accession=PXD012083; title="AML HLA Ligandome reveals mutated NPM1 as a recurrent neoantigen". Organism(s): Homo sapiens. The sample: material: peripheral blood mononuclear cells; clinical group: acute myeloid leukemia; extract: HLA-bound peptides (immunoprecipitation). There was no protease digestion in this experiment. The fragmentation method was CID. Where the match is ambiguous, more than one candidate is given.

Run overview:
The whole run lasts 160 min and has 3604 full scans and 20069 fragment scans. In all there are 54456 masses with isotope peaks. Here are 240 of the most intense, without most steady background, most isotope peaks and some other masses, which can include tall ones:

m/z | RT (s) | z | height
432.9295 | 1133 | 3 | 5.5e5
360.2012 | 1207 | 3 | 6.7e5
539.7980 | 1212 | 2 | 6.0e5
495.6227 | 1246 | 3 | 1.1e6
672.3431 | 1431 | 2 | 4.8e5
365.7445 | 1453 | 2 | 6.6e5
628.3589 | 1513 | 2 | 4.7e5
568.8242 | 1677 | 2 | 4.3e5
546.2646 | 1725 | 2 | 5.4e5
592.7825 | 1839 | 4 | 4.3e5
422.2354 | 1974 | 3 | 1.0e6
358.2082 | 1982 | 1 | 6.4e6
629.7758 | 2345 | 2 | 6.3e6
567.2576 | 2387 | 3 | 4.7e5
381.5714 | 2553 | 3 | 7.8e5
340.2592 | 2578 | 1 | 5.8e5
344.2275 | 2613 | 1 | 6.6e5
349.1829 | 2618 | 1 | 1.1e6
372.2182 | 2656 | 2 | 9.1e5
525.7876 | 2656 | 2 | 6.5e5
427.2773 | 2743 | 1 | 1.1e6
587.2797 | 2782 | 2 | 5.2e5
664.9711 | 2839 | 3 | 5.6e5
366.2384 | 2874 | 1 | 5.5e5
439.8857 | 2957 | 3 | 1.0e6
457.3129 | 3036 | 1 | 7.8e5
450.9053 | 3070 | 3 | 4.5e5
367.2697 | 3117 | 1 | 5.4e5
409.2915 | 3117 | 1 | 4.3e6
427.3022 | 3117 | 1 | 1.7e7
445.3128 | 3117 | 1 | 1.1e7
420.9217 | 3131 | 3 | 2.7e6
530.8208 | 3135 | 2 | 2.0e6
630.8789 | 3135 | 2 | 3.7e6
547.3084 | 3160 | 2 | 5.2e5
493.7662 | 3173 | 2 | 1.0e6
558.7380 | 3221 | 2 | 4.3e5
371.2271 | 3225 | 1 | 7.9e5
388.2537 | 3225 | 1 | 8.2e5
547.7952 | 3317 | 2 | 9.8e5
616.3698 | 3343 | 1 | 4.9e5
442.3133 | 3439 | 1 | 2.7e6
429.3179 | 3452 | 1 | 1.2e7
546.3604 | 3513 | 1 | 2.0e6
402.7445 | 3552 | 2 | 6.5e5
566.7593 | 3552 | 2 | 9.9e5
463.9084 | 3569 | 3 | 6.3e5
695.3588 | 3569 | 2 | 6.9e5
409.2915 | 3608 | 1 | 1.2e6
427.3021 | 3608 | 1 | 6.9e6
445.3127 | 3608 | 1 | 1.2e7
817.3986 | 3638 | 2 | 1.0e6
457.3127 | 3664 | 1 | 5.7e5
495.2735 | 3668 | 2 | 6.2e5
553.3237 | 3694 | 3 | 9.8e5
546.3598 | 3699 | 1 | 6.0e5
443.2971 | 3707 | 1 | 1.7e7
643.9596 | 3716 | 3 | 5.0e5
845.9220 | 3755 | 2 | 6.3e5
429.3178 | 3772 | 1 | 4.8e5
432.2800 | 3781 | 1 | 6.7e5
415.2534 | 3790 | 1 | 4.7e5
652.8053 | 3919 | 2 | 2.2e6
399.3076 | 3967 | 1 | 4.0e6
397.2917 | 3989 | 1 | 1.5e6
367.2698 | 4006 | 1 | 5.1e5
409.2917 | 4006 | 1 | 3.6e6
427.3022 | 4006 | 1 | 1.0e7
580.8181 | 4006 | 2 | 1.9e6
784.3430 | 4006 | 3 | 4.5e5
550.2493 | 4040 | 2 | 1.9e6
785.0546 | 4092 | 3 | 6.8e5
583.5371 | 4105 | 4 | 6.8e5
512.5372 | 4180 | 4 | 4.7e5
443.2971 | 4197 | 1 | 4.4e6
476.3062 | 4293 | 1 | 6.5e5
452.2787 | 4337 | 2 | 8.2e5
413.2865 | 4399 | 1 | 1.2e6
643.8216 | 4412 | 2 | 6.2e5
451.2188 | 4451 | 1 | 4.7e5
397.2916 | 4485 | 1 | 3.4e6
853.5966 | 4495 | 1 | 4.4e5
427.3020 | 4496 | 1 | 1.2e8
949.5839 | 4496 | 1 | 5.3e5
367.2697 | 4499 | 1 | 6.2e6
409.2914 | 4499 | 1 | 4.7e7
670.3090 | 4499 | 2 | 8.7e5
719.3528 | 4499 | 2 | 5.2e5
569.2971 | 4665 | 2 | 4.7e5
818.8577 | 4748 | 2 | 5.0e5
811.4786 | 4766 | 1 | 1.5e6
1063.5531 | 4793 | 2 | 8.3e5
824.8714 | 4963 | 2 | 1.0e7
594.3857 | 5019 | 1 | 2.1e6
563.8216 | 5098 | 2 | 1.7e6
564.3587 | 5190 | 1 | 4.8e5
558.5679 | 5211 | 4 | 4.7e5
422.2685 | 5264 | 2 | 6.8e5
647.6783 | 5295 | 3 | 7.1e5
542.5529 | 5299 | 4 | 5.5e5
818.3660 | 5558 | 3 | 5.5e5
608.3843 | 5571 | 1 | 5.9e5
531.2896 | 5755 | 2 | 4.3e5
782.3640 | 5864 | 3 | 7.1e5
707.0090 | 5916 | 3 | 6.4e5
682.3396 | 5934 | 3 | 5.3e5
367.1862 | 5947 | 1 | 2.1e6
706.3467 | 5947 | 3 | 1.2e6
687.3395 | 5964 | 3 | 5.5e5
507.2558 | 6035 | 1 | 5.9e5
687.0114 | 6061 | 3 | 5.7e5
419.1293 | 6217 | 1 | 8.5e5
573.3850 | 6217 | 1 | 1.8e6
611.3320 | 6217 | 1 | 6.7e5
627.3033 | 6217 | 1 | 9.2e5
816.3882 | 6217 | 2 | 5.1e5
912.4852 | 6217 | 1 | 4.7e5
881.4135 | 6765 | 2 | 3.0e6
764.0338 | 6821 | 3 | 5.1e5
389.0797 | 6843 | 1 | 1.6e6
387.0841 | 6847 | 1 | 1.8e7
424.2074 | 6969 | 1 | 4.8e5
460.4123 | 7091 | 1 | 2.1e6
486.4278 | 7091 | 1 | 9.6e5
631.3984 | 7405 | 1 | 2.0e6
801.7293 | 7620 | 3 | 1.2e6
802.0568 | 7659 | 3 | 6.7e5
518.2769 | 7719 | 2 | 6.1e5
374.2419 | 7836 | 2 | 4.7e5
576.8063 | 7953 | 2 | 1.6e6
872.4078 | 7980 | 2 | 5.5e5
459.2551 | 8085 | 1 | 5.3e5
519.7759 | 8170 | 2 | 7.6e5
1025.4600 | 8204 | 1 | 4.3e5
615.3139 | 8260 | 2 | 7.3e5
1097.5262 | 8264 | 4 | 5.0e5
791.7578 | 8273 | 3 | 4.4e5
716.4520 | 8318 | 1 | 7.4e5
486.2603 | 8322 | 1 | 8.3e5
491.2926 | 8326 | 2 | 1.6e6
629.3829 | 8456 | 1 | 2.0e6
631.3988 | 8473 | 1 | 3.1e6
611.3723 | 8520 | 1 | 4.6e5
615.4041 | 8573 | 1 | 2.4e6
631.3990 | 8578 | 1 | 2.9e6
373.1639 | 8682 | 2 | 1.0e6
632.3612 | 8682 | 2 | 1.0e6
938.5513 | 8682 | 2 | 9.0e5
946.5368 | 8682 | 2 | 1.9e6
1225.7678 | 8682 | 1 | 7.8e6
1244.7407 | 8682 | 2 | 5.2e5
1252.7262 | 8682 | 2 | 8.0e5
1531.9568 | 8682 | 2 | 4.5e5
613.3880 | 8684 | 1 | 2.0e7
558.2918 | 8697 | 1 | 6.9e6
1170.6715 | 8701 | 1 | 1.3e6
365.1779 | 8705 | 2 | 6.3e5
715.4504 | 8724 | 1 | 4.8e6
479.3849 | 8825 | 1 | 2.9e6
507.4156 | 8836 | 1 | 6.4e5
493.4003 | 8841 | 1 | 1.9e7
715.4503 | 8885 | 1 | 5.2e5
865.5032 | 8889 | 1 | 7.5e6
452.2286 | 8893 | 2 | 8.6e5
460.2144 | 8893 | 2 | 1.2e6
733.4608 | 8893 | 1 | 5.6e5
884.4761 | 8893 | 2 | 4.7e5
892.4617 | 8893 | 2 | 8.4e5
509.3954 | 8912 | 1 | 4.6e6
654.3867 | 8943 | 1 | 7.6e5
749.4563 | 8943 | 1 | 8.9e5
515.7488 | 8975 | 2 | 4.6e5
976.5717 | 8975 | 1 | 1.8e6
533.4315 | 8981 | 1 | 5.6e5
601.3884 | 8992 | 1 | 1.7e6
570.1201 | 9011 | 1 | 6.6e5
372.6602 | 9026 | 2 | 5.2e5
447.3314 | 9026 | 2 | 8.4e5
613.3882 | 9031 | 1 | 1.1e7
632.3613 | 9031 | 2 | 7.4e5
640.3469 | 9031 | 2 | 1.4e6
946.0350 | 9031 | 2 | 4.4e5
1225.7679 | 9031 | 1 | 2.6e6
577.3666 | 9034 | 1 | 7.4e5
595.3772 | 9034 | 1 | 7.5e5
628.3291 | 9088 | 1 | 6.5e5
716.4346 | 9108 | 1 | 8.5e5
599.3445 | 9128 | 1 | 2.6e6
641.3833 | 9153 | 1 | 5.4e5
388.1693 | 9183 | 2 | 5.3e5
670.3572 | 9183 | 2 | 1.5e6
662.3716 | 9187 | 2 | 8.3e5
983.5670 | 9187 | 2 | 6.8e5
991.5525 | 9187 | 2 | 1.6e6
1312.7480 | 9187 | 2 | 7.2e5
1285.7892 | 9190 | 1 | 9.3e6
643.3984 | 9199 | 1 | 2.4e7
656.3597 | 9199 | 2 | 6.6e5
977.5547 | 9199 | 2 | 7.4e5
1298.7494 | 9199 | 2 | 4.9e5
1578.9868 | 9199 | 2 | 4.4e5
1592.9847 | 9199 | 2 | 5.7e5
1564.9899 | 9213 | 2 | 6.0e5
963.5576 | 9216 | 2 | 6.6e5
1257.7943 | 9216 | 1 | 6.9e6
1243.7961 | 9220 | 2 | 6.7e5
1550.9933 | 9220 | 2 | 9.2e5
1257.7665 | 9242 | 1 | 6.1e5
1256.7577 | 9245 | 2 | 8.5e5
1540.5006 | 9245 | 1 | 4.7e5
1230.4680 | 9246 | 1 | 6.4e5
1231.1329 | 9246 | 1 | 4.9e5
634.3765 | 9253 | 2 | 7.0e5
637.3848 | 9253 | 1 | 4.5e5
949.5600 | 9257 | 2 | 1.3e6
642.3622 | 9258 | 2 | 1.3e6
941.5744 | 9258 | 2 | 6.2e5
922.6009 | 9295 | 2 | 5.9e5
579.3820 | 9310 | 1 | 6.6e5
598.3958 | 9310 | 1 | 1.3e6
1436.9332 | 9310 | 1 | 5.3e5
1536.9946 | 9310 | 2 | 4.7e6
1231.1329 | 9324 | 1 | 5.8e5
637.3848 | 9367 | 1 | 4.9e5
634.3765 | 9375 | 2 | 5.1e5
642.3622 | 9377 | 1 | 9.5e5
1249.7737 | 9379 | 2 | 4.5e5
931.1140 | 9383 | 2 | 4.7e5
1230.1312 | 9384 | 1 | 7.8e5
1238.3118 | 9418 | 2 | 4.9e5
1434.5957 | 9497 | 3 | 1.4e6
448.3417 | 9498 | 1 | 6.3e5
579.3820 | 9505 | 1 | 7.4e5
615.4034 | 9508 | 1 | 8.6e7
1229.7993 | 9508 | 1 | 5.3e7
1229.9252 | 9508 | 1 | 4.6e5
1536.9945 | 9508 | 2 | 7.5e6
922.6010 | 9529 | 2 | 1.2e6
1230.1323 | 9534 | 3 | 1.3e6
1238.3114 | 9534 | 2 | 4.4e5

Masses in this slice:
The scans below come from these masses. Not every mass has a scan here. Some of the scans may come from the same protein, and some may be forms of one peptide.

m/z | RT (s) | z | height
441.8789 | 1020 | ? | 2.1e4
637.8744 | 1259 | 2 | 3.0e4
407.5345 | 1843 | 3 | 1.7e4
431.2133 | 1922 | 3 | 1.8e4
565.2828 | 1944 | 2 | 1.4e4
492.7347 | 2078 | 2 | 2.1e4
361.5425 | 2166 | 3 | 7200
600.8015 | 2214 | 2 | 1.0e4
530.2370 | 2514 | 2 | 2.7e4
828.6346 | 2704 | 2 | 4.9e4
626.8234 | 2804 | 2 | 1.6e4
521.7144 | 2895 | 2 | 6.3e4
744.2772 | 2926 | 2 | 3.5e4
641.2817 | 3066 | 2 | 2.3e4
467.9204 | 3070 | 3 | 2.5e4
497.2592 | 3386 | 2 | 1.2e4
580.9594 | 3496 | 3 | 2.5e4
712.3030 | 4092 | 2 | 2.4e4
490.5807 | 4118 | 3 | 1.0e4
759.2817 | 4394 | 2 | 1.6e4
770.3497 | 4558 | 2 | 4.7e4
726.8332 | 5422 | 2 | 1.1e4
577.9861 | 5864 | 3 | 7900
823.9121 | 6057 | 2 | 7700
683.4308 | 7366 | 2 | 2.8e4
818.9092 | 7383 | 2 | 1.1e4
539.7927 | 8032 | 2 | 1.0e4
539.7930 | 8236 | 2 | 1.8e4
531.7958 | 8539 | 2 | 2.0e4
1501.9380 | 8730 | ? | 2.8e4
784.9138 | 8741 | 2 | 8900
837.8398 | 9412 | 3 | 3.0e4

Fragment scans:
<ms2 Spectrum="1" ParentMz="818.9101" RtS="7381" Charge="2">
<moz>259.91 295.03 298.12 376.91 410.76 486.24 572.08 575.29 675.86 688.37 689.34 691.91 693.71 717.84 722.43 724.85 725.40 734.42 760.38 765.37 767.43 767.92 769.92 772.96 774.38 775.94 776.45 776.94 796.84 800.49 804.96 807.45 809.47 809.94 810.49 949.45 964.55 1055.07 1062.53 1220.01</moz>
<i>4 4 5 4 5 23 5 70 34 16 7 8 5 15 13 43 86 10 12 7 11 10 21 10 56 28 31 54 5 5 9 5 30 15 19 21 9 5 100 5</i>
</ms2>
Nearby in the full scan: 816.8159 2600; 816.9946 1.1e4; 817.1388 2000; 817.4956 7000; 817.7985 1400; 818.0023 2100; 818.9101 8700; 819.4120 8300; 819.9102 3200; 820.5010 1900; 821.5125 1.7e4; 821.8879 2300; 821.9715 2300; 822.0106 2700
Marked peaks: 575.29 [y7]; 688.37 [y8 +I]; 949.45 [b9]; 1062.53 [b10 +I]; 760.38 [y16-H2O^2+]
Assignment: VSP(ox)GPHLNMIVGANGTG
Estimated probability: 35%
Runners-up: VSPGPHLNM(ox)IVGANGTG - 20%
Protein: Structural maintenance of chromosomes protein 5 (SMC5, Q8IY18), if the peptide is right

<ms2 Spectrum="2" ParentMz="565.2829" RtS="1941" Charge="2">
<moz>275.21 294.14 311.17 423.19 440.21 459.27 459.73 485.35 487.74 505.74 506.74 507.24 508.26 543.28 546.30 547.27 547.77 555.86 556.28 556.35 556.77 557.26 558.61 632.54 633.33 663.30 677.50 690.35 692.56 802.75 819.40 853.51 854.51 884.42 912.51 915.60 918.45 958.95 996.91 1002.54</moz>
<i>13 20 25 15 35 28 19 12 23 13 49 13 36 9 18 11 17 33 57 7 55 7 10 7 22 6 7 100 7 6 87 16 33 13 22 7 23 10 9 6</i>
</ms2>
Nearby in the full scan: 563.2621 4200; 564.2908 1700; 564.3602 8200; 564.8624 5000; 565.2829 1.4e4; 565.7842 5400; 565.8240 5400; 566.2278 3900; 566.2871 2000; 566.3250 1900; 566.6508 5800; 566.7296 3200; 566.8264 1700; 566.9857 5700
Marked peaks: 459.27 [y4]; 546.30 [y5 +S]; 633.33 [y6 +S]; 690.35 [y7 +G]; 819.40 [y8 +E]; 918.45 [y9 +V]; 459.73 [y9^2+]; 508.26 [y10^2+ +P]; 311.17 [b3 +NPV]; 440.21 [b4 +E]; 884.42 [b9]; 506.74 [b10^2+ +Q]; 294.14 [b3-NH3]; 423.19 [b4-NH3]; 556.28 [parent-H2O^2+]; 556.77 [parent-NH3^2+]; 557.26 [internal-PVEGSS]
Assignment: NPVEGSSGRQV
Estimated probability: 99%
Runners-up: none found
Protein: Poly(rC)-binding protein 1 (PCBP1, Q15365)

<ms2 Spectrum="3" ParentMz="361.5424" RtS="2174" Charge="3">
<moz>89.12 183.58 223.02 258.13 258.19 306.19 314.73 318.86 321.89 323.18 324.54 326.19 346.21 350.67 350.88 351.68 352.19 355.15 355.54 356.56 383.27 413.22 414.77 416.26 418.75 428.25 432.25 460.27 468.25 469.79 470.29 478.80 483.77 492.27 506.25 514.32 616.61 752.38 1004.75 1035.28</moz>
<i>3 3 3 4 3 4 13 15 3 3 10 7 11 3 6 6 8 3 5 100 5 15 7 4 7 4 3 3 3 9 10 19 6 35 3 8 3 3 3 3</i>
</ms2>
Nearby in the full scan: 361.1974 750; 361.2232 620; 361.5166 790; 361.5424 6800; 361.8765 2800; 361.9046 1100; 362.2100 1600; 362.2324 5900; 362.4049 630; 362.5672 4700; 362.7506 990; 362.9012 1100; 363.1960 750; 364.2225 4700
Marked peaks: 432.25 [y4]; 350.67 [y6^2+ +MH]; 383.27 [b3 +RLL]; 514.32 [b4 +M]; 326.19 [b5^2+ +H]; 418.75 [b7^2+ +GK]; 355.54 [parent-H2O^3+]
Assignment: RLLMHGKEV
Estimated probability: 90%
Runners-up: none found
Protein: Poly(rC)-binding protein 1 (PCBP1, Q15365) (or a close relative)

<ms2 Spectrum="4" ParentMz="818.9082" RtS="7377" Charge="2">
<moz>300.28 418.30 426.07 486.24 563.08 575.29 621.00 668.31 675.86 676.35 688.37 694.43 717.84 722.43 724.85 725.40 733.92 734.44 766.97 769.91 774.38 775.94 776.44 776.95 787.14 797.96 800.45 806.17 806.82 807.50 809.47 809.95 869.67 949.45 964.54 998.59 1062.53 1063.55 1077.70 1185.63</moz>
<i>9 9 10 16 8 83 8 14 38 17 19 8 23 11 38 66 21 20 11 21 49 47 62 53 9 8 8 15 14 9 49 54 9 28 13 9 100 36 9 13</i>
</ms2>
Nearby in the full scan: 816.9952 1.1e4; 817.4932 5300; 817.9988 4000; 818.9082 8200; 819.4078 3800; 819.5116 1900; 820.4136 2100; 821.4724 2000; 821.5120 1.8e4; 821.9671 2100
Marked peaks: 575.29 [y7]; 688.37 [y8 +I]; 949.45 [b9]; 1062.53 [b10 +I]
Assignment: VSP(ox)GPHLNMIVGANGTG
Estimated probability: 35%
Runners-up: VSPGPHLNM(ox)IVGANGTG - 15%
Protein: Structural maintenance of chromosomes protein 5 (SMC5, Q8IY18), if the peptide is right

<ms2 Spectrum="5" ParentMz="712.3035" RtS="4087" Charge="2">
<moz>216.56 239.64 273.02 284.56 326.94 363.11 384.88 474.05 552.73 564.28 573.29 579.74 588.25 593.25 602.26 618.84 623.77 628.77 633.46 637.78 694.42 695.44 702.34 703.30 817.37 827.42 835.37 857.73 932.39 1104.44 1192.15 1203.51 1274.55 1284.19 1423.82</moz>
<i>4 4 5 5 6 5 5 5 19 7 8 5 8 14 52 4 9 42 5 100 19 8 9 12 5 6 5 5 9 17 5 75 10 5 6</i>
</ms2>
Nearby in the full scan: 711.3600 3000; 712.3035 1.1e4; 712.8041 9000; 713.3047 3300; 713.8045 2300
Marked peaks: 573.29 [b5]; 702.34 [b6 +E]; 817.37 [b7 +D]; 932.39 [b8 +D]; 1104.44 [b10 +GD]; 552.73 [b10^2+]; 1203.51 [b11 +V]; 602.26 [b11^2+]; 1274.55 [b12 +A]; 637.78 [b12^2+]; 593.25 [b11-H2O^2+]; 628.77 [b12-H2O^2+]; 703.30 [parent-H2O^2+]
Assignment: SSRLEEDDGDVAM
Estimated probability: 99%
Runners-up: none found
Protein: Nuclear RNA export factor 1 (NXF1, Q9UBU9)

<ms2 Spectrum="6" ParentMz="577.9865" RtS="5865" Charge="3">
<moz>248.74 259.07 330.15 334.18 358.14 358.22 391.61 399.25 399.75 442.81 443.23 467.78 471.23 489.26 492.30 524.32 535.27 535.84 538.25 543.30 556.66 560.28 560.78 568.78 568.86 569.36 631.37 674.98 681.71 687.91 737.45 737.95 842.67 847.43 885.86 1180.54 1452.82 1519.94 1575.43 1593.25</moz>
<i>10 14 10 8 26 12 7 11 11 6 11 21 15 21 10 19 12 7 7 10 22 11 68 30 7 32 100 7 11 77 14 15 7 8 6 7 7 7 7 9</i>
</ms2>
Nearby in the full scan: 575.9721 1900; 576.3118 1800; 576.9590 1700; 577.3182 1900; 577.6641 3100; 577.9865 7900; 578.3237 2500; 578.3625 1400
Marked peaks: 399.25 [y8^2+]; 467.78 [y9^2+ +H]; 524.32 [y10^2+ +L]; 631.37 [y12^2+ +DV]; 687.91 [y13^2+ +I]; 737.45 [y14^2+ +V]; 259.07 [b2 +(pyro)-QM(ox)]; 358.14 [b3 +V]; 471.23 [b4 +I]; 330.15 [a3]; 443.23 [a4]; 556.66 [parent-CH4SO^3+]; 737.95 [y14^2+ isotope]
Assignment: (pyro)-QM(ox)VIDVLHPGKATVPK
Estimated probability: 90%
Runners-up: none found
Protein: Small ribosomal subunit protein eS24 (RPS24, P62847)

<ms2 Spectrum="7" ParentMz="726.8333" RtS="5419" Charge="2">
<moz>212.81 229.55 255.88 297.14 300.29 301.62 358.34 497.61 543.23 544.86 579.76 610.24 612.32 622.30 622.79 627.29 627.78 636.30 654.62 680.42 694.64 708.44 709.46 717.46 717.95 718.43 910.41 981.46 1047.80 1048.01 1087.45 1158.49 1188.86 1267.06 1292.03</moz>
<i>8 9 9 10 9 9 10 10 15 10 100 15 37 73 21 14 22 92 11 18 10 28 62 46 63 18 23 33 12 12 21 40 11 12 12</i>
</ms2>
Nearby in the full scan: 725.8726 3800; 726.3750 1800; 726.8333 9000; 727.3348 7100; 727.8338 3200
Marked peaks: 910.41 [y8]; 981.46 [y9 +A]; 543.23 [b5]; 1087.45 [b10]; 1158.49 [b11 +A]; 579.76 [b11^2+]; 636.30 [b12^2+ +L]; 627.29 [b12-H2O^2+]; 627.78 [b12-NH3^2+]
Assignment: NEDLADSDARALY
Estimated probability: 90%
Runners-up: none found
Protein: Annexin A1 (ANXA1, P04083)

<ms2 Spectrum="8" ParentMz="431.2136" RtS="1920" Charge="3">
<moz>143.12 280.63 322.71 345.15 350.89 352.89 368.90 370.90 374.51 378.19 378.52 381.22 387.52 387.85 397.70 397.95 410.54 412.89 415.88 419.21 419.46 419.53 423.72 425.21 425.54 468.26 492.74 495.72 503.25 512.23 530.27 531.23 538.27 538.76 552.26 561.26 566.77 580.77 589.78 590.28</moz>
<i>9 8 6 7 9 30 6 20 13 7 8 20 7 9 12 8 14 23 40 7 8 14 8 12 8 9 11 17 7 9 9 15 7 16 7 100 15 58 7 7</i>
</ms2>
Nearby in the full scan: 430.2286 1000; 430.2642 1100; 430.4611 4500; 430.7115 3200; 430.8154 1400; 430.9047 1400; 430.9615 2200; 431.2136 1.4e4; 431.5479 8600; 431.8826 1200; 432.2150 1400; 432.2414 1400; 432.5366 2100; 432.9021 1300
Marked peaks: 492.74 [y8^2+]; 561.26 [y9^2+ +H]; 374.51 [y9^3+]; 280.63 [b5^2+]; 345.15 [b6^2+ +E]; 531.23 [b9^2+ +EKD]; 580.77 [b10^2+ +V]; 552.26 [y9-H2O^2+]; 143.12 [a2]; 425.21 [parent-H2O^3+]; 425.54 [parent-NH3^3+]
Assignment: AVHHDEEKDVI
Estimated probability: 99%
Runners-up: none found
Protein: NADPH oxidase 2 (CYBB, P04839)

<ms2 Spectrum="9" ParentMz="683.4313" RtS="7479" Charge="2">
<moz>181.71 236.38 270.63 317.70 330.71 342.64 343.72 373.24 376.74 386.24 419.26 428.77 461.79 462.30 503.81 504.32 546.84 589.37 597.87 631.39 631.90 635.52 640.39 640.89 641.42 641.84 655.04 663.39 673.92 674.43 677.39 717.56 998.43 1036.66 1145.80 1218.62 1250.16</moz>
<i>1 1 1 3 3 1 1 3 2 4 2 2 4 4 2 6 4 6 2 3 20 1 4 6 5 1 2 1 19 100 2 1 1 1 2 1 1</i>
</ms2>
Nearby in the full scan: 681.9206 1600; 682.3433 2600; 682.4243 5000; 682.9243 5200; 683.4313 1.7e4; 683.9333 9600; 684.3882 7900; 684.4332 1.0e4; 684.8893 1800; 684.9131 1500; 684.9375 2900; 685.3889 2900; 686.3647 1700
Marked peaks: -
Assignment: unassigned

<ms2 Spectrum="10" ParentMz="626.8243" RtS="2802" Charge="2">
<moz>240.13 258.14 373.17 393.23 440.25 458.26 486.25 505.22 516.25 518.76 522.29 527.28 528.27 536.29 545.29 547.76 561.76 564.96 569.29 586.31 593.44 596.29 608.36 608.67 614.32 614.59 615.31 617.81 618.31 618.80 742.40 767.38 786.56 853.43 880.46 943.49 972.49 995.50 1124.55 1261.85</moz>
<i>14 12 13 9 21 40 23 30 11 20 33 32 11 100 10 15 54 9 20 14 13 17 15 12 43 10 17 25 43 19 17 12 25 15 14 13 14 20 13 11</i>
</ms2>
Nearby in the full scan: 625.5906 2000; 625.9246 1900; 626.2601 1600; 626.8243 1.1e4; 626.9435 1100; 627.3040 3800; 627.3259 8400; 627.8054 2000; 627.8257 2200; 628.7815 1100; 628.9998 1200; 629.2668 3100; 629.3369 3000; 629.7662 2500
Marked peaks: 767.38 [y6]; 880.46 [y7 +I]; 995.50 [y8 +D]; 1124.55 [y9 +E]; 258.14 [b2 +KE]; 373.17 [b3 +D]; 486.25 [b4 +I]; 614.32 [b5 +Q]; 742.40 [b6 +K]; 972.49 [b8 +ET]; 536.29 [b9^2+ +V]; 240.13 [b2-H2O]; 596.29 [b5-H2O]; 853.43 [b7-H2O]; 527.28 [b9-H2O^2+]; 458.26 [a4]; 586.31 [a5]; 617.81 [parent-H2O^2+]; 618.31 [parent-NH3^2+]
Assignment: KEDIQKETVY
Estimated probability: 99%
Runners-up: none found
Protein: X-ray repair cross-complementing protein 5 (XRCC5, P13010)

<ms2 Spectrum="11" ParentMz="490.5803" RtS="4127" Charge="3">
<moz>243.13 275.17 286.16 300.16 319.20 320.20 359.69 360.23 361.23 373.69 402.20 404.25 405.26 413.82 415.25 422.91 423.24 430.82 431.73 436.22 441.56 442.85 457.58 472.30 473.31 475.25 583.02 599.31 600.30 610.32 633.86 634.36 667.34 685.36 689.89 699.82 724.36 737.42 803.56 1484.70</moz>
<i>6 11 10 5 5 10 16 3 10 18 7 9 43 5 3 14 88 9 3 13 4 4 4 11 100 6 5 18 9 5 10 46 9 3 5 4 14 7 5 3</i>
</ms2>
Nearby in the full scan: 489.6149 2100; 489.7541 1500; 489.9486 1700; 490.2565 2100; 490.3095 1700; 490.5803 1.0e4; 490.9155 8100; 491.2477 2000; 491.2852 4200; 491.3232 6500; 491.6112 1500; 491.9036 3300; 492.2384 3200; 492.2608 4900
Marked peaks: 610.32 [y6]; 667.34 [y7 +G]; 724.36 [y8 +G]; 436.22 [y9^2+ +F]; 599.31 [b5]; 300.16 [b5^2+]; 373.69 [b6^2+ +F]; 402.20 [b7^2+ +G]
Assignment: GFRTHFGGGKTTGF
Estimated probability: 90%
Runners-up: none found
Protein: Small ribosomal subunit protein eS24 (RPS24, P62847)

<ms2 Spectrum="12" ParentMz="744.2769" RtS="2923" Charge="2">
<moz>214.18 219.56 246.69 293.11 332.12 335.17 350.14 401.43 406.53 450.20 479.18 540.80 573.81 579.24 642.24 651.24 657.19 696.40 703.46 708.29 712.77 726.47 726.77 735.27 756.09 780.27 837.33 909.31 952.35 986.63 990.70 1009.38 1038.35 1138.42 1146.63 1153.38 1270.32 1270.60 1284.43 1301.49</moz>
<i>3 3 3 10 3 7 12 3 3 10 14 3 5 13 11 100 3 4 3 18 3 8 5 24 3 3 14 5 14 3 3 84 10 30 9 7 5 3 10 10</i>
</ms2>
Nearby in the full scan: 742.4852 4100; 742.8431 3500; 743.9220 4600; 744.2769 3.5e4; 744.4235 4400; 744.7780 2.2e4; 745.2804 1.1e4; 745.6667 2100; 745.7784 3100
Marked peaks: 335.17 [y3 +MGK]; 450.20 [y4 +D]; 579.24 [y5 +E]; 708.29 [y6 +E]; 837.33 [y7 +E]; 952.35 [y8 +D]; 1009.38 [y9 +G]; 1138.42 [y10 +E]; 1301.49 [y11 +Y]; 651.24 [y11^2+]; 350.14 [b3 +GEY]; 479.18 [b4 +E]; 780.27 [b7 +GDE]; 909.31 [b8 +E]; 1038.35 [b9 +E]; 1153.38 [b10 +D]; 1284.43 [b11 +M]; 642.24 [y11-H2O^2+]; 332.12 [b3-H2O]; 735.27 [parent-H2O^2+]; 293.11 [internal-EY]
Assignment: GEYEGDEEEDMGK
Estimated probability: 99%
Runners-up: none found
Protein: Zinc finger CCCH domain-containing protein 4 (ZC3H4, Q9UPT8)

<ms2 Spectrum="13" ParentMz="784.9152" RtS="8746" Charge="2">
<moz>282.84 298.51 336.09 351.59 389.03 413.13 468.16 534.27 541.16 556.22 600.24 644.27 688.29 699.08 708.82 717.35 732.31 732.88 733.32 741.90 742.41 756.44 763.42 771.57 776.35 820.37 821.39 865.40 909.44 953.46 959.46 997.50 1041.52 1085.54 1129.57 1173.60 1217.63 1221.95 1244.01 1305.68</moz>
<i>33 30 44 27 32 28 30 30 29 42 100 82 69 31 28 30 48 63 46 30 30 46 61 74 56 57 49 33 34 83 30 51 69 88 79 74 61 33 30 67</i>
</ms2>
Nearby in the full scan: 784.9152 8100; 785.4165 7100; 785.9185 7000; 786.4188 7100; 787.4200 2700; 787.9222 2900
Marked peaks: -
Assignment: unassigned

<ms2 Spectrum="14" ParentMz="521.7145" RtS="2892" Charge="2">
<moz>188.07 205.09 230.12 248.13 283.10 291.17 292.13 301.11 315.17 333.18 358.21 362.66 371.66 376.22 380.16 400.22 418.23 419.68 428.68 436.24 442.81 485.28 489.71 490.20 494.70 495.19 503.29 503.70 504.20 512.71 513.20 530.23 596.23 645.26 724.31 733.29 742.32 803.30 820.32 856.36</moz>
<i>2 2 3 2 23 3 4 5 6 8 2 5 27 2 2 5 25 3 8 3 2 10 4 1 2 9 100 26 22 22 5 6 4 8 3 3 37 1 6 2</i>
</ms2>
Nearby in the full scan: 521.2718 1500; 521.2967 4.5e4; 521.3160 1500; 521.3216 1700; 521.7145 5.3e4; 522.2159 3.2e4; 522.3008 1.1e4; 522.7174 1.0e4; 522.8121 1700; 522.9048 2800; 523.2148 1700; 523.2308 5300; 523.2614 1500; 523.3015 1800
Marked peaks: 292.13 [y2 +SW]; 530.23 [y4 +TH]; 645.26 [y5 +D]; 742.32 [y6 +P]; 371.66 [y6^2+]; 856.36 [y7 +N]; 428.68 [y7^2+]; 301.11 [b3 +EGN]; 724.31 [y6-H2O]; 362.66 [y6-H2O^2+]; 283.10 [b3-H2O]; 380.16 [b4-H2O]; 495.19 [b5-H2O]; 596.23 [b6-H2O]; 733.29 [b7-H2O]; 820.32 [b8-H2O]; 512.71 [parent-H2O^2+]
Assignment: EGNPDTHSW
Estimated probability: 99%
Runners-up: none found
Protein: Ubiquitin-associated protein 2-like (UBAP2L, Q14157)

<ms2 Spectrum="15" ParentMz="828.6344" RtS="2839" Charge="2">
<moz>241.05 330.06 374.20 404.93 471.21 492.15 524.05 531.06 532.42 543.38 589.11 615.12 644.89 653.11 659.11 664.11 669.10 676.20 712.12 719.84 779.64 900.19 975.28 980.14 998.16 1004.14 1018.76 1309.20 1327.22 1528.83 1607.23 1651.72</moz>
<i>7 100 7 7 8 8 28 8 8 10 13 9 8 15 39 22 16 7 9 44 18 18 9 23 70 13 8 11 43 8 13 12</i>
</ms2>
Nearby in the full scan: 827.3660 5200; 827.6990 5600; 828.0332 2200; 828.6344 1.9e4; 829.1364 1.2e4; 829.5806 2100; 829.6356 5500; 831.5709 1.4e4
Marked peaks: -
Assignment: unidentified

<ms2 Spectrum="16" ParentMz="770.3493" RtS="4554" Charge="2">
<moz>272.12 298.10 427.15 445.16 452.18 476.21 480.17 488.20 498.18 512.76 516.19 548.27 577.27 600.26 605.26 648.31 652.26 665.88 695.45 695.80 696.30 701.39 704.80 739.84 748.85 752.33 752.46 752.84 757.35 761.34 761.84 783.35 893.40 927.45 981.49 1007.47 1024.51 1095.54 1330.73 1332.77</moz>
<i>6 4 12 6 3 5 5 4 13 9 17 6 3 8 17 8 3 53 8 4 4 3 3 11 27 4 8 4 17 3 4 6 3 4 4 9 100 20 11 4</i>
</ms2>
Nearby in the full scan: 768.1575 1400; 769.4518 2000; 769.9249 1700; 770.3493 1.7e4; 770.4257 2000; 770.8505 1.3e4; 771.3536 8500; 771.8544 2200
Marked peaks: 757.35 [y7]; 927.45 [y9 +IG]; 1024.51 [y10 +P]; 512.76 [y10^2+]; 1095.54 [y11 +A]; 548.27 [y11^2+]; 445.16 [b4]; 516.19 [b5 +A]; 783.35 [b8 +PIG]; 1007.47 [y10-NH3]; 427.15 [b4-H2O]; 498.18 [b5-H2O]; 488.20 [a5]; 761.34 [parent-H2O^2+]; 761.84 [parent-NH3^2+]
Assignment: EEEGAPIGTPRDPGD
Estimated probability: 90%
Runners-up: none found
Protein: Serine/threonine-protein kinase TAO2 (TAOK2, Q9UL54)

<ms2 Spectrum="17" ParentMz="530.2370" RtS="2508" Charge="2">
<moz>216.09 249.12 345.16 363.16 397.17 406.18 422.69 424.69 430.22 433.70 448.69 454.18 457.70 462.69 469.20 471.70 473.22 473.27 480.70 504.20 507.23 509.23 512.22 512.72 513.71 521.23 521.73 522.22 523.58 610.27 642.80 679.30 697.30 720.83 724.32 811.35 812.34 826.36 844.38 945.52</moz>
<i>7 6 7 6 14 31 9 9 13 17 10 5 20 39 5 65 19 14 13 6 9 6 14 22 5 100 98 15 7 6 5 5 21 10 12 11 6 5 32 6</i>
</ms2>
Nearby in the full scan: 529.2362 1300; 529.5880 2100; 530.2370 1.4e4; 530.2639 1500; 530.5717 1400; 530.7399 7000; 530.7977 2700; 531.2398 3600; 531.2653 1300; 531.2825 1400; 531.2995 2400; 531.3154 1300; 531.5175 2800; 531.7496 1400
Marked peaks: 249.12 [y2 +MV]; 473.22 [y4 +HS]; 610.27 [y5 +H]; 697.30 [y6 +S]; 844.38 [y7 +F]; 422.69 [y7^2+]; 216.09 [b2 +NT]; 363.16 [b3 +F]; 724.32 [b6 +SHH]; 811.35 [b7 +S]; 406.18 [b7^2+]; 471.70 [b8^2+ +M]; 679.30 [y6-H2O]; 826.36 [y7-H2O]; 345.16 [b3-H2O]; 397.17 [b7-H2O^2+]; 462.69 [b8-H2O^2+]; 521.23 [parent-H2O^2+]; 521.73 [parent-NH3^2+]
Assignment: NTFSHHSMV
Estimated probability: 99%
Runners-up: none found
Protein: Ubiquitin-associated protein 2-like (UBAP2L, Q14157)

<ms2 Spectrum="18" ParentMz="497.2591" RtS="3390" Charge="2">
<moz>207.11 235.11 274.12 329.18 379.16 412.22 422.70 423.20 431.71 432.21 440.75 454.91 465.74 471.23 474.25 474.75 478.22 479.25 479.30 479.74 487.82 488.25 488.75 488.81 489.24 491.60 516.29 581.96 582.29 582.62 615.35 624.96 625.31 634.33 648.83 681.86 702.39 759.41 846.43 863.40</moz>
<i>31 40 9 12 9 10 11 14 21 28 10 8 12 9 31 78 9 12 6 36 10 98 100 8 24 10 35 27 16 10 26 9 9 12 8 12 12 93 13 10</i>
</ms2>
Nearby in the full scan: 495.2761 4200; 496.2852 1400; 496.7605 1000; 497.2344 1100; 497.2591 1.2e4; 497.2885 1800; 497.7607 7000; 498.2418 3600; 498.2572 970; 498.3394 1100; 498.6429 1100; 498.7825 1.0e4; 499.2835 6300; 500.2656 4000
Marked peaks: 516.29 [y4]; 615.35 [y5 +V]; 702.39 [y6 +S]; 759.41 [y7 +G]; 846.43 [y8 +S]; 235.11 [b2 +FS]; 379.16 [b4 +GS]; 478.22 [b5 +V]; 634.33 [b6 +R]; 431.71 [b8^2+ +NN]; 274.12 [b3-H2O]; 422.70 [b8-H2O^2+]; 423.20 [b8-NH3^2+]; 207.11 [a2]; 488.25 [parent-H2O^2+]; 488.75 [parent-NH3^2+]
Assignment: FSGSVRNNI
Estimated probability: 99%
Runners-up: none found
Protein: Antigen peptide transporter 2 (TAP2, Q03519)

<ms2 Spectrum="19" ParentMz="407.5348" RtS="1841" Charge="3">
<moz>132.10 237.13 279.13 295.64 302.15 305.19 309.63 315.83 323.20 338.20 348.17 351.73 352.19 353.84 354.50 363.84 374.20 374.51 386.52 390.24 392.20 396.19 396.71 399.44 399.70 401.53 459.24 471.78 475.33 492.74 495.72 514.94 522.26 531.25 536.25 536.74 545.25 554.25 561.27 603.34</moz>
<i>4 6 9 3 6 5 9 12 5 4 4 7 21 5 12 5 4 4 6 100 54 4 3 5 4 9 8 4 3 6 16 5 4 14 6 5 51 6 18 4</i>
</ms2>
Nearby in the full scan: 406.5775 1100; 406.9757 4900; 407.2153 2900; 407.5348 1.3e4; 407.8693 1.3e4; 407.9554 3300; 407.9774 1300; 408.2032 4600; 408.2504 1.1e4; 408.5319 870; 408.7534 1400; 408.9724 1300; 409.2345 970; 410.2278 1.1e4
Compared with scan 8, the neutral mass is about 71.04 Da lighter. Shared peaks include scan 8's y8^2+, y9^2+ and y9^3+. Shifted by that mass, divided by the ion's charge: that scan's b6^2+ to 309.63 (b5^2+ here), b9^2+ to 495.72 (b8^2+ here), b10^2+ to 545.25 (b9^2+ here).
Marked peaks: 132.10 [y1 +I]; 603.34 [y5]; 492.74 [y8^2+ +HDE]; 561.27 [y9^2+ +H]; 374.51 [y9^3+]; 237.13 [b2 +VH]; 374.20 [b3 +H]; 309.63 [b5^2+ +DE]; 495.72 [b8^2+ +EKD]; 545.25 [b9^2+ +V]; 536.25 [b9-H2O^2+]; 536.74 [b9-NH3^2+]; 401.53 [parent-H2O^3+]
Assignment: VHHDEEKDVI
Estimated probability: 99%
Runners-up: none found
Protein: NADPH oxidase 2 (CYBB, P04839)

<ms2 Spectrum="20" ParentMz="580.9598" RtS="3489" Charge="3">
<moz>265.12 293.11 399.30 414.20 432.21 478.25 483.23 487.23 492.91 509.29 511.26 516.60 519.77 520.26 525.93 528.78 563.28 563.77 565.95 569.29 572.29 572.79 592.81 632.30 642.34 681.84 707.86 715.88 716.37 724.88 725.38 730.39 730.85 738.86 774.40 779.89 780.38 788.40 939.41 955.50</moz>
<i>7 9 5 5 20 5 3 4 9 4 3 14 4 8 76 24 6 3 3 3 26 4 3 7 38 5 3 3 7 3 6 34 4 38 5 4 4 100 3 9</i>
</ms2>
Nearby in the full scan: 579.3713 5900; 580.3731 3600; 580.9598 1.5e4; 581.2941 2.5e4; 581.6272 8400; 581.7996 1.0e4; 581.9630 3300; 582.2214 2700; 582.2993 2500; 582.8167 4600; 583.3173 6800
Marked peaks: 724.88 [y13^2+]; 293.11 [b2 +YE]; 632.30 [b11^2+]; 681.84 [b12^2+ +V]; 738.86 [b13^2+ +N]; 788.40 [b14^2+ +V]; 715.88 [y13-H2O^2+]; 716.37 [y13-NH3^2+]; 779.89 [b14-NH3^2+]; 265.12 [a2]; 725.38 [y13^2+ isotope]
Assignment: YEAGERRKGTDVNVF
Estimated probability: 90%
Runners-up: none found
Protein: Annexin A1 (ANXA1, P04083)

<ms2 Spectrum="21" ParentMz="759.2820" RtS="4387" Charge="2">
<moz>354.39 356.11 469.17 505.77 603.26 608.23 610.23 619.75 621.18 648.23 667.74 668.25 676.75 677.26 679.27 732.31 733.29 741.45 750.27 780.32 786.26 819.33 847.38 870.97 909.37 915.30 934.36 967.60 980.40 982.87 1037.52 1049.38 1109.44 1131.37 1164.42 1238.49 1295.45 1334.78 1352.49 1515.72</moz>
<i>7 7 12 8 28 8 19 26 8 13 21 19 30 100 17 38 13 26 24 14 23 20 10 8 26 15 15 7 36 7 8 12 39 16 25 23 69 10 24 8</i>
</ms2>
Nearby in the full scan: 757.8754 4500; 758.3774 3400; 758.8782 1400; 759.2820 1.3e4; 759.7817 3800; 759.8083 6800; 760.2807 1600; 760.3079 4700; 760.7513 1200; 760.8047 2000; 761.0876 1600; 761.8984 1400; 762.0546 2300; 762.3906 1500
Marked peaks: 469.17 [y4]; 786.26 [y7 +SDD]; 915.30 [y8 +E]; 1131.37 [y10 +SE]; 603.26 [b5]; 732.31 [b6 +E]; 819.33 [b7 +S]; 934.36 [b8 +D]; 1049.38 [b9 +D]; 1164.42 [b10 +D]; 1295.45 [b11 +M]; 648.23 [b11^2+]; 1352.49 [b12 +G]; 676.75 [b12^2+]; 667.74 [b12-H2O^2+]; 750.27 [parent-H2O^2+]
Assignment: KEESEESDDDMGF
Estimated probability: 99%
Runners-up: none found
Protein: Large ribosomal subunit protein P2 (RPLP2, P05387) (or a close relative)

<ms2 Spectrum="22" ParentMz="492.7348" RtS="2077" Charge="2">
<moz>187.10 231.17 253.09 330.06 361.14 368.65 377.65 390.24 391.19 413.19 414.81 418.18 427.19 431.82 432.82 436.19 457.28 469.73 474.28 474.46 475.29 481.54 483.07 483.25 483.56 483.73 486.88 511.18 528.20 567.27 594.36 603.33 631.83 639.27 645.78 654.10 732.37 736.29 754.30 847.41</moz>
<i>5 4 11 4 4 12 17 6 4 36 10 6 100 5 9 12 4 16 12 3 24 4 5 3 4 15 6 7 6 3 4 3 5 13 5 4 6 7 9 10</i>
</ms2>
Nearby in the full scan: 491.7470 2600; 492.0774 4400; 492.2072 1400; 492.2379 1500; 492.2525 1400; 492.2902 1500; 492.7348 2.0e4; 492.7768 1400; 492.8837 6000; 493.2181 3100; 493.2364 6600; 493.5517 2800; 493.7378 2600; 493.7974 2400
Compared with scan 19, the neutral mass is about 236.13 Da lighter. Shared peaks include that scan's y5. Moved by the same mass, divided by the ion's charge: that scan's b8^2+ to 377.65 (b6^2+ here), b9^2+ to 427.19 (b7^2+ here).
Marked peaks: 231.17 [y2 +VI]; 603.33 [y5 +EKD]; 732.37 [y6 +E]; 847.41 [y7 +D]; 253.09 [b2 +HD]; 511.18 [b4 +EE]; 639.27 [b5 +K]; 754.30 [b6 +D]; 377.65 [b6^2+]; 427.19 [b7^2+ +V]; 736.29 [b6-H2O]; 368.65 [b6-H2O^2+]; 418.18 [b7-H2O^2+]; 483.73 [parent-H2O^2+]
Assignment: HDEEKDVI
Estimated probability: 99%
Runners-up: none found
Protein: NADPH oxidase 2 (CYBB, P04839)

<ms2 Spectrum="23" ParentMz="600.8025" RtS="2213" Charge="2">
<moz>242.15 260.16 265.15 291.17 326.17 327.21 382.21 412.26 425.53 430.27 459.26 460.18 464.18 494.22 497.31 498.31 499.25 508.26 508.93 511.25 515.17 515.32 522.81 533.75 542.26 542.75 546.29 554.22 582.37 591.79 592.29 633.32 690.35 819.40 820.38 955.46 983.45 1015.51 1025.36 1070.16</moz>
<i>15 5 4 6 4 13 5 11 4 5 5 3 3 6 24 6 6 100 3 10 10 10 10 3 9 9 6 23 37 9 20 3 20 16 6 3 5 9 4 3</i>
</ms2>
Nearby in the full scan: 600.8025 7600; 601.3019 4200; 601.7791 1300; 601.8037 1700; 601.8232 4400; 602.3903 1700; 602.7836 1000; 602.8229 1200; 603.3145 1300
Relative to scan 2, the neutral mass is about 71.04 Da heavier. Shared peaks include scan 2's y4, y5, y6, y7, y8 and y10^2+. Shifted by that mass, divided by the ion's charge: scan 2's b3 to 382.21 (b4 here), b4 to 511.25 (b5 here), b9 to 955.46 (b10 here), b10^2+ to 542.26 (b11^2+ here).
Marked peaks: 459.26 [y4]; 546.29 [y5 +S]; 633.32 [y6 +S]; 690.35 [y7 +G]; 819.40 [y8 +E]; 1015.51 [y10 +PV]; 508.26 [y10^2+]; 382.21 [b4]; 511.25 [b5 +E]; 955.46 [b10]; 542.26 [b11^2+ +Q]; 499.25 [y10-H2O^2+]; 494.22 [b5-NH3]; 533.75 [b11-NH3^2+]; 591.79 [parent-H2O^2+]; 592.29 [parent-NH3^2+]; 326.17 [internal-PVE]
Assignment: ANPVEGSSGRQV
Estimated probability: 99%
Runners-up: none found
Protein: Poly(rC)-binding protein 1 (PCBP1, Q15365)

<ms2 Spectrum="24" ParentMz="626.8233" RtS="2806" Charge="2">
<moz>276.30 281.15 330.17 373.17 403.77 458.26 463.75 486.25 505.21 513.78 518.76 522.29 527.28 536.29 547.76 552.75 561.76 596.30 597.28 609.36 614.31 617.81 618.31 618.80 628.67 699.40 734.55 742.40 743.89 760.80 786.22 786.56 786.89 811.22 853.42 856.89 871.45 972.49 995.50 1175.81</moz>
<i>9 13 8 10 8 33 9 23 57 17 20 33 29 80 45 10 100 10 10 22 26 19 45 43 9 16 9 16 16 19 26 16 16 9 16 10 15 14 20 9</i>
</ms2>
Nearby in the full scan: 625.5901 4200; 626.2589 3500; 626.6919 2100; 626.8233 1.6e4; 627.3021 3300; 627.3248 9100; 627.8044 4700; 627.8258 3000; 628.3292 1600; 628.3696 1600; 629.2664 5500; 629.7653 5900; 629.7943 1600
Same precursor as scan 10 and at about the same time. The peaks in common include that scan's b3, b4, b5, b6, b8, b9^2+ and y8.
Marked peaks: 281.15 [y2 +VY]; 995.50 [y8]; 373.17 [b3 +KED]; 486.25 [b4 +I]; 614.31 [b5 +Q]; 742.40 [b6 +K]; 871.45 [b7 +E]; 972.49 [b8 +T]; 536.29 [b9^2+ +V]; 596.30 [b5-H2O]; 597.28 [b5-NH3]; 853.42 [b7-H2O]; 527.28 [b9-H2O^2+]; 617.81 [parent-H2O^2+]; 618.31 [parent-NH3^2+]
Assignment: KEDIQKETVY
Estimated probability: 99%
Runners-up: none found
Protein: X-ray repair cross-complementing protein 5 (XRCC5, P13010)

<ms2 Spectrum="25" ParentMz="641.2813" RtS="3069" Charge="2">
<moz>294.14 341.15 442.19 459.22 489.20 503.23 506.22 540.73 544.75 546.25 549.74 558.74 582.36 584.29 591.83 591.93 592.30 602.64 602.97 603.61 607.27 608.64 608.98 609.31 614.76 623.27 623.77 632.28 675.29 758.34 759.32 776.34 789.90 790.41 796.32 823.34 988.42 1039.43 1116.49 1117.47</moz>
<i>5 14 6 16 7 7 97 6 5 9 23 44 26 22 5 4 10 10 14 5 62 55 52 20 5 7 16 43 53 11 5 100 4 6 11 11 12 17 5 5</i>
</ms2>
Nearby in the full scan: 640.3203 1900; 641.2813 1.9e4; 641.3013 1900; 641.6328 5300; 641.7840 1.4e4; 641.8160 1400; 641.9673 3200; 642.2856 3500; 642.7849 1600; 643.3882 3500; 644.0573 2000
Marked peaks: 294.14 [y2 +QF]; 506.22 [y4 +PD]; 607.27 [y5 +T]; 823.34 [y7 +SE]; 1039.43 [y9 +ES]; 459.22 [b4]; 546.25 [b5 +S]; 675.29 [b6 +E]; 776.34 [b7 +T]; 988.42 [b9 +PD]; 1116.49 [b10 +Q]; 558.74 [b10^2+]; 489.20 [y4-NH3]; 442.19 [b4-NH3]; 758.34 [b7-H2O]; 759.32 [b7-NH3]; 549.74 [b10-H2O^2+]; 632.28 [parent-H2O^2+]; 341.15 [internal-PDQ]
Assignment: NKESSETPDQF
Estimated probability: 99%
Runners-up: none found
Protein: CD44 antigen (CD44, P16070)

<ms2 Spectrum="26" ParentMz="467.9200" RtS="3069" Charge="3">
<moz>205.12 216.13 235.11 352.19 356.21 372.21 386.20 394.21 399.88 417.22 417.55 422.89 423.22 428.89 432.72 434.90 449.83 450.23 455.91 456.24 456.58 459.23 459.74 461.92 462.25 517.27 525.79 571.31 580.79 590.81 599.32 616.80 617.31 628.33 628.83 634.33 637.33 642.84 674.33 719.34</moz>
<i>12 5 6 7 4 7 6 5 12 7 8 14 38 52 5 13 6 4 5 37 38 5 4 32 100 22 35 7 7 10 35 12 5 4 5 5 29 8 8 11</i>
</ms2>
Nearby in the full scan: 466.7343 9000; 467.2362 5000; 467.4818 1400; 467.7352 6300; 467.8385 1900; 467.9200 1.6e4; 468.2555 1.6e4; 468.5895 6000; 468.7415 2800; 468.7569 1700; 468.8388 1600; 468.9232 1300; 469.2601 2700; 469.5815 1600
Marked peaks: 205.12 [y2 +SV]; 352.19 [y3 +F]; 617.31 [y6 +GAH]; 674.33 [y7 +G]; 580.79 [y11^2+]; 637.33 [y12^2+ +L]; 525.79 [b10^2+]; 599.32 [b11^2+ +F]; 642.84 [b12^2+ +S]; 628.33 [y12-H2O^2+]; 356.21 [b6-NH3^2+]; 517.27 [b10-NH3^2+]; 590.81 [b11-NH3^2+]; 634.33 [b12-NH3^2+]; 461.92 [parent-H2O^3+]; 462.25 [parent-NH3^3+]; 235.11 [internal-FS]; 628.83 [y12-H2O^2+ isotope]
Assignment: KLKTEQGGAHFSV
Estimated probability: 99%
Runners-up: none found
Protein: X-ray repair cross-complementing protein 5 (XRCC5, P13010)

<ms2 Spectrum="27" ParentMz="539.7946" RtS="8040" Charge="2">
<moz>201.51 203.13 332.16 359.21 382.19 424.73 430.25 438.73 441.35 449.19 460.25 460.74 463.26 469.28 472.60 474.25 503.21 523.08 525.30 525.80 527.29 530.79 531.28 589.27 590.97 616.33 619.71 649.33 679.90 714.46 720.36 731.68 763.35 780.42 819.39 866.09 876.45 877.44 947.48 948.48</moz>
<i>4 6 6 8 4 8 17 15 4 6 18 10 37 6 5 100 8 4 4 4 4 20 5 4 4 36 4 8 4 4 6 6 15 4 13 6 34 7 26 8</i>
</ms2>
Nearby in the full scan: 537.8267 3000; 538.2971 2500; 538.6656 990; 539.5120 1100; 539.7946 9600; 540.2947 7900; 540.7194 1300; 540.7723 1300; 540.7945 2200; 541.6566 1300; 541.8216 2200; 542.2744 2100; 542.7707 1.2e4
Marked peaks: 463.26 [y4]; 359.21 [b3 +KMV]; 430.25 [b4 +A]; 616.33 [b5 +W]; 382.19 [b6^2+ +M(ox)]; 876.45 [b7 +I]; 438.73 [b7^2+]; 947.48 [b8 +A]; 474.25 [b8^2+]; 530.79 [parent-H2O^2+]; 531.28 [parent-NH3^2+]
Assignment: KMVAWM(ox)IAL
Estimated probability: 98%
Runners-up: none found
Protein: NADPH oxidase 2 (CYBB, P04839)

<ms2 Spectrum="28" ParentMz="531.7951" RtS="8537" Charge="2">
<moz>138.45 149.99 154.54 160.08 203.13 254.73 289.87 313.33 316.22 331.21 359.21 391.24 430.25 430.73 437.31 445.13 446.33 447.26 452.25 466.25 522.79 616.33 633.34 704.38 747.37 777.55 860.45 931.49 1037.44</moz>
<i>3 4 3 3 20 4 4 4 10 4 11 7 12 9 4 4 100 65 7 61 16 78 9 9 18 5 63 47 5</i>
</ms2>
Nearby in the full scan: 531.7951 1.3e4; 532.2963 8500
Against scan 27, this peptide measures about 16.00 Da lighter. Shared peaks include scan 27's b3, b4 and b5. Shifted by that mass, divided by the ion's charge: scan 27's b7 to 860.45, b7^2+ to 430.73, b8 to 931.49, b8^2+ to 466.25, y4 to 447.26.
Marked peaks: 316.22 [y3 +IAL]; 447.26 [y4 +M]; 633.34 [y5 +W]; 704.38 [y6 +A]; 359.21 [b3 +KMV]; 430.25 [b4 +A]; 616.33 [b5 +W]; 747.37 [b6 +M]; 860.45 [b7 +I]; 430.73 [b7^2+]; 931.49 [b8 +A]; 466.25 [b8^2+]; 331.21 [a3]; 522.79 [parent-H2O^2+]
Assignment: KMVAWMIAL
Estimated probability: 99%
Runners-up: none found
Protein: NADPH oxidase 2 (CYBB, P04839)

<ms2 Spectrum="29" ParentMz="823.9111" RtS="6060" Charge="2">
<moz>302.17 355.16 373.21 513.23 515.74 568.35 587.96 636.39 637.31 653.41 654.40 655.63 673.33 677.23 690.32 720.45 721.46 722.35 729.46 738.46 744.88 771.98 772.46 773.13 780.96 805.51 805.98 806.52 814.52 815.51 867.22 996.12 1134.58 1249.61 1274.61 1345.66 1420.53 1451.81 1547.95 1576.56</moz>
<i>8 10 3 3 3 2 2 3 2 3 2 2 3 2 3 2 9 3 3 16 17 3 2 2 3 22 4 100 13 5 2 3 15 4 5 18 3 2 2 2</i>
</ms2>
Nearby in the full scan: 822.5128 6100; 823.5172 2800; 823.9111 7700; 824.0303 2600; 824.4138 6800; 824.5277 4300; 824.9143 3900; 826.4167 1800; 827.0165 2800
Marked peaks: 302.17 [y3 +PSV]; 373.21 [y4 +A]; 1134.58 [y10]; 1249.61 [y11 +D]; 744.88 [y14^2+ +PAA]; 513.23 [b6]; 1274.61 [b12]; 1345.66 [b13 +A]; 673.33 [b13^2+]; 355.16 [internal-PAAD]
Assignment: SAPAADPPRYTFAPSV
Estimated probability: 90%
Runners-up: none found
Protein: PDZ and LIM domain protein 7 (PDLIM7, Q9NR12)

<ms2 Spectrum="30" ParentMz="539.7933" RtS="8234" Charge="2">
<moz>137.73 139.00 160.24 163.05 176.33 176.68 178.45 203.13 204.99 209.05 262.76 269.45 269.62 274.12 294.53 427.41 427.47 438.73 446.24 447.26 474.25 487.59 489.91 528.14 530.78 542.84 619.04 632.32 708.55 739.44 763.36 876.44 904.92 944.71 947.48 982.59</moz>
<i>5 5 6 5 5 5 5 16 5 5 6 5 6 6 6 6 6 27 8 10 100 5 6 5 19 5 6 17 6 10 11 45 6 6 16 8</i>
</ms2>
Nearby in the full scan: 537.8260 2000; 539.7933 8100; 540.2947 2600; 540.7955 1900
The same precursor as scan 27, but 3 min later. A modification may sit on another residue here, which would move the fragments between the two sites. Shared peaks include that scan's b7, b7^2+, b8 and b8^2+.
Marked peaks: 447.26 [y4]; 446.24 [b4]; 632.32 [b5 +W]; 763.36 [b6 +M]; 876.44 [b7 +I]; 438.73 [b7^2+]; 947.48 [b8 +A]; 474.25 [b8^2+]; 530.78 [parent-H2O^2+]
Assignment: KM(ox)VAWMIAL
Estimated probability: 98%
Runners-up: none found
Protein: NADPH oxidase 2 (CYBB, P04839)

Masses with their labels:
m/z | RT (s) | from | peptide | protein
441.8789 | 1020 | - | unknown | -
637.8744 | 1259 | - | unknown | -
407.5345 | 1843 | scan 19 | VHHDEEKDVI | CYBB
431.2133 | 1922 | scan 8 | AVHHDEEKDVI | CYBB
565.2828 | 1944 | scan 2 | NPVEGSSGRQV | PCBP1
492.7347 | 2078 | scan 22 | HDEEKDVI | CYBB
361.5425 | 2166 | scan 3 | RLLMHGKEV | PCBP1 (or a close relative)
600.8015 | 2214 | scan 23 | ANPVEGSSGRQV | PCBP1
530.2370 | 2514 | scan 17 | NTFSHHSMV | UBAP2L
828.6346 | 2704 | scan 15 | unknown | -
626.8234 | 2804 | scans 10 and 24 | KEDIQKETVY | XRCC5
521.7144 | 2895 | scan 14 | EGNPDTHSW | UBAP2L
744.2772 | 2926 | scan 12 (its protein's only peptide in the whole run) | GEYEGDEEEDMGK | ZC3H4 (rests on one peptide)
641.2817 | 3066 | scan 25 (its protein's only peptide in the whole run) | NKESSETPDQF | CD44 (rests on one peptide)
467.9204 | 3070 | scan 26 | KLKTEQGGAHFSV | XRCC5
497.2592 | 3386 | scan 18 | FSGSVRNNI | TAP2
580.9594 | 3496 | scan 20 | YEAGERRKGTDVNVF | ANXA1
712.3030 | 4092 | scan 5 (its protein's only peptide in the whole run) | SSRLEEDDGDVAM | NXF1 (rests on one peptide)
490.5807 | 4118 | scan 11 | GFRTHFGGGKTTGF | RPS24
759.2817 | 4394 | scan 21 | KEESEESDDDMGF | RPLP2 (or a close relative)
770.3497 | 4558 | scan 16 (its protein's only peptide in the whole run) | EEEGAPIGTPRDPGD | TAOK2 (rests on one peptide)
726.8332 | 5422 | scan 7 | NEDLADSDARALY | ANXA1
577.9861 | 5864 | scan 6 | (pyro)-QM(ox)VIDVLHPGKATVPK | RPS24
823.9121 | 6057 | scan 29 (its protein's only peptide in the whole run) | SAPAADPPRYTFAPSV | PDLIM7 (rests on one peptide)
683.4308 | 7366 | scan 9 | unknown | -
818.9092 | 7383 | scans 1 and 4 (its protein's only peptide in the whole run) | VSP(ox)GPHLNMIVGANGTG (only a guess) | SMC5, if the peptide is right (rests on one peptide)
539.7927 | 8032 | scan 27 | KMVAWM(ox)IAL | CYBB
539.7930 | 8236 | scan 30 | KM(ox)VAWMIAL | CYBB
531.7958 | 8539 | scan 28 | KMVAWMIAL | CYBB
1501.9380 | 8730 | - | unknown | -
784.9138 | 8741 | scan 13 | unknown | -
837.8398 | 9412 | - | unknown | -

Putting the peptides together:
- Scans 2, 3 and 23: 3 peptides of Poly(rC)-binding protein 1 (PCBP1, Q15365). These scans cover residues 17-25 and 316-327 of its 356 residues. 1 of the peptides could also come from a close relative.
- Scans 6 and 11: 2 peptides of Small ribosomal subunit protein eS24 (RPS24, P62847). These scans cover residues 22-37 and 59-72 of its 133 residues.
- Scans 7 and 20: 2 peptides of Annexin A1 (ANXA1, P04083). These scans cover residues 195-221 of its 346 residues.
- Scans 8, 19, 22, 27, 28 and 30: 4 peptides of NADPH oxidase 2 (CYBB, P04839). These scans cover residues 102-110 and 492-502 of its 570 residues.
- Scans 10, 24 and 26: 2 peptides of X-ray repair cross-complementing protein 5 (XRCC5, P13010). These scans cover residues 286-295 and 566-578 of its 732 residues.
- Scans 14 and 17: 2 peptides of Ubiquitin-associated protein 2-like (UBAP2L, Q14157). These scans cover residues 88-96 and 331-339 of its 1087 residues.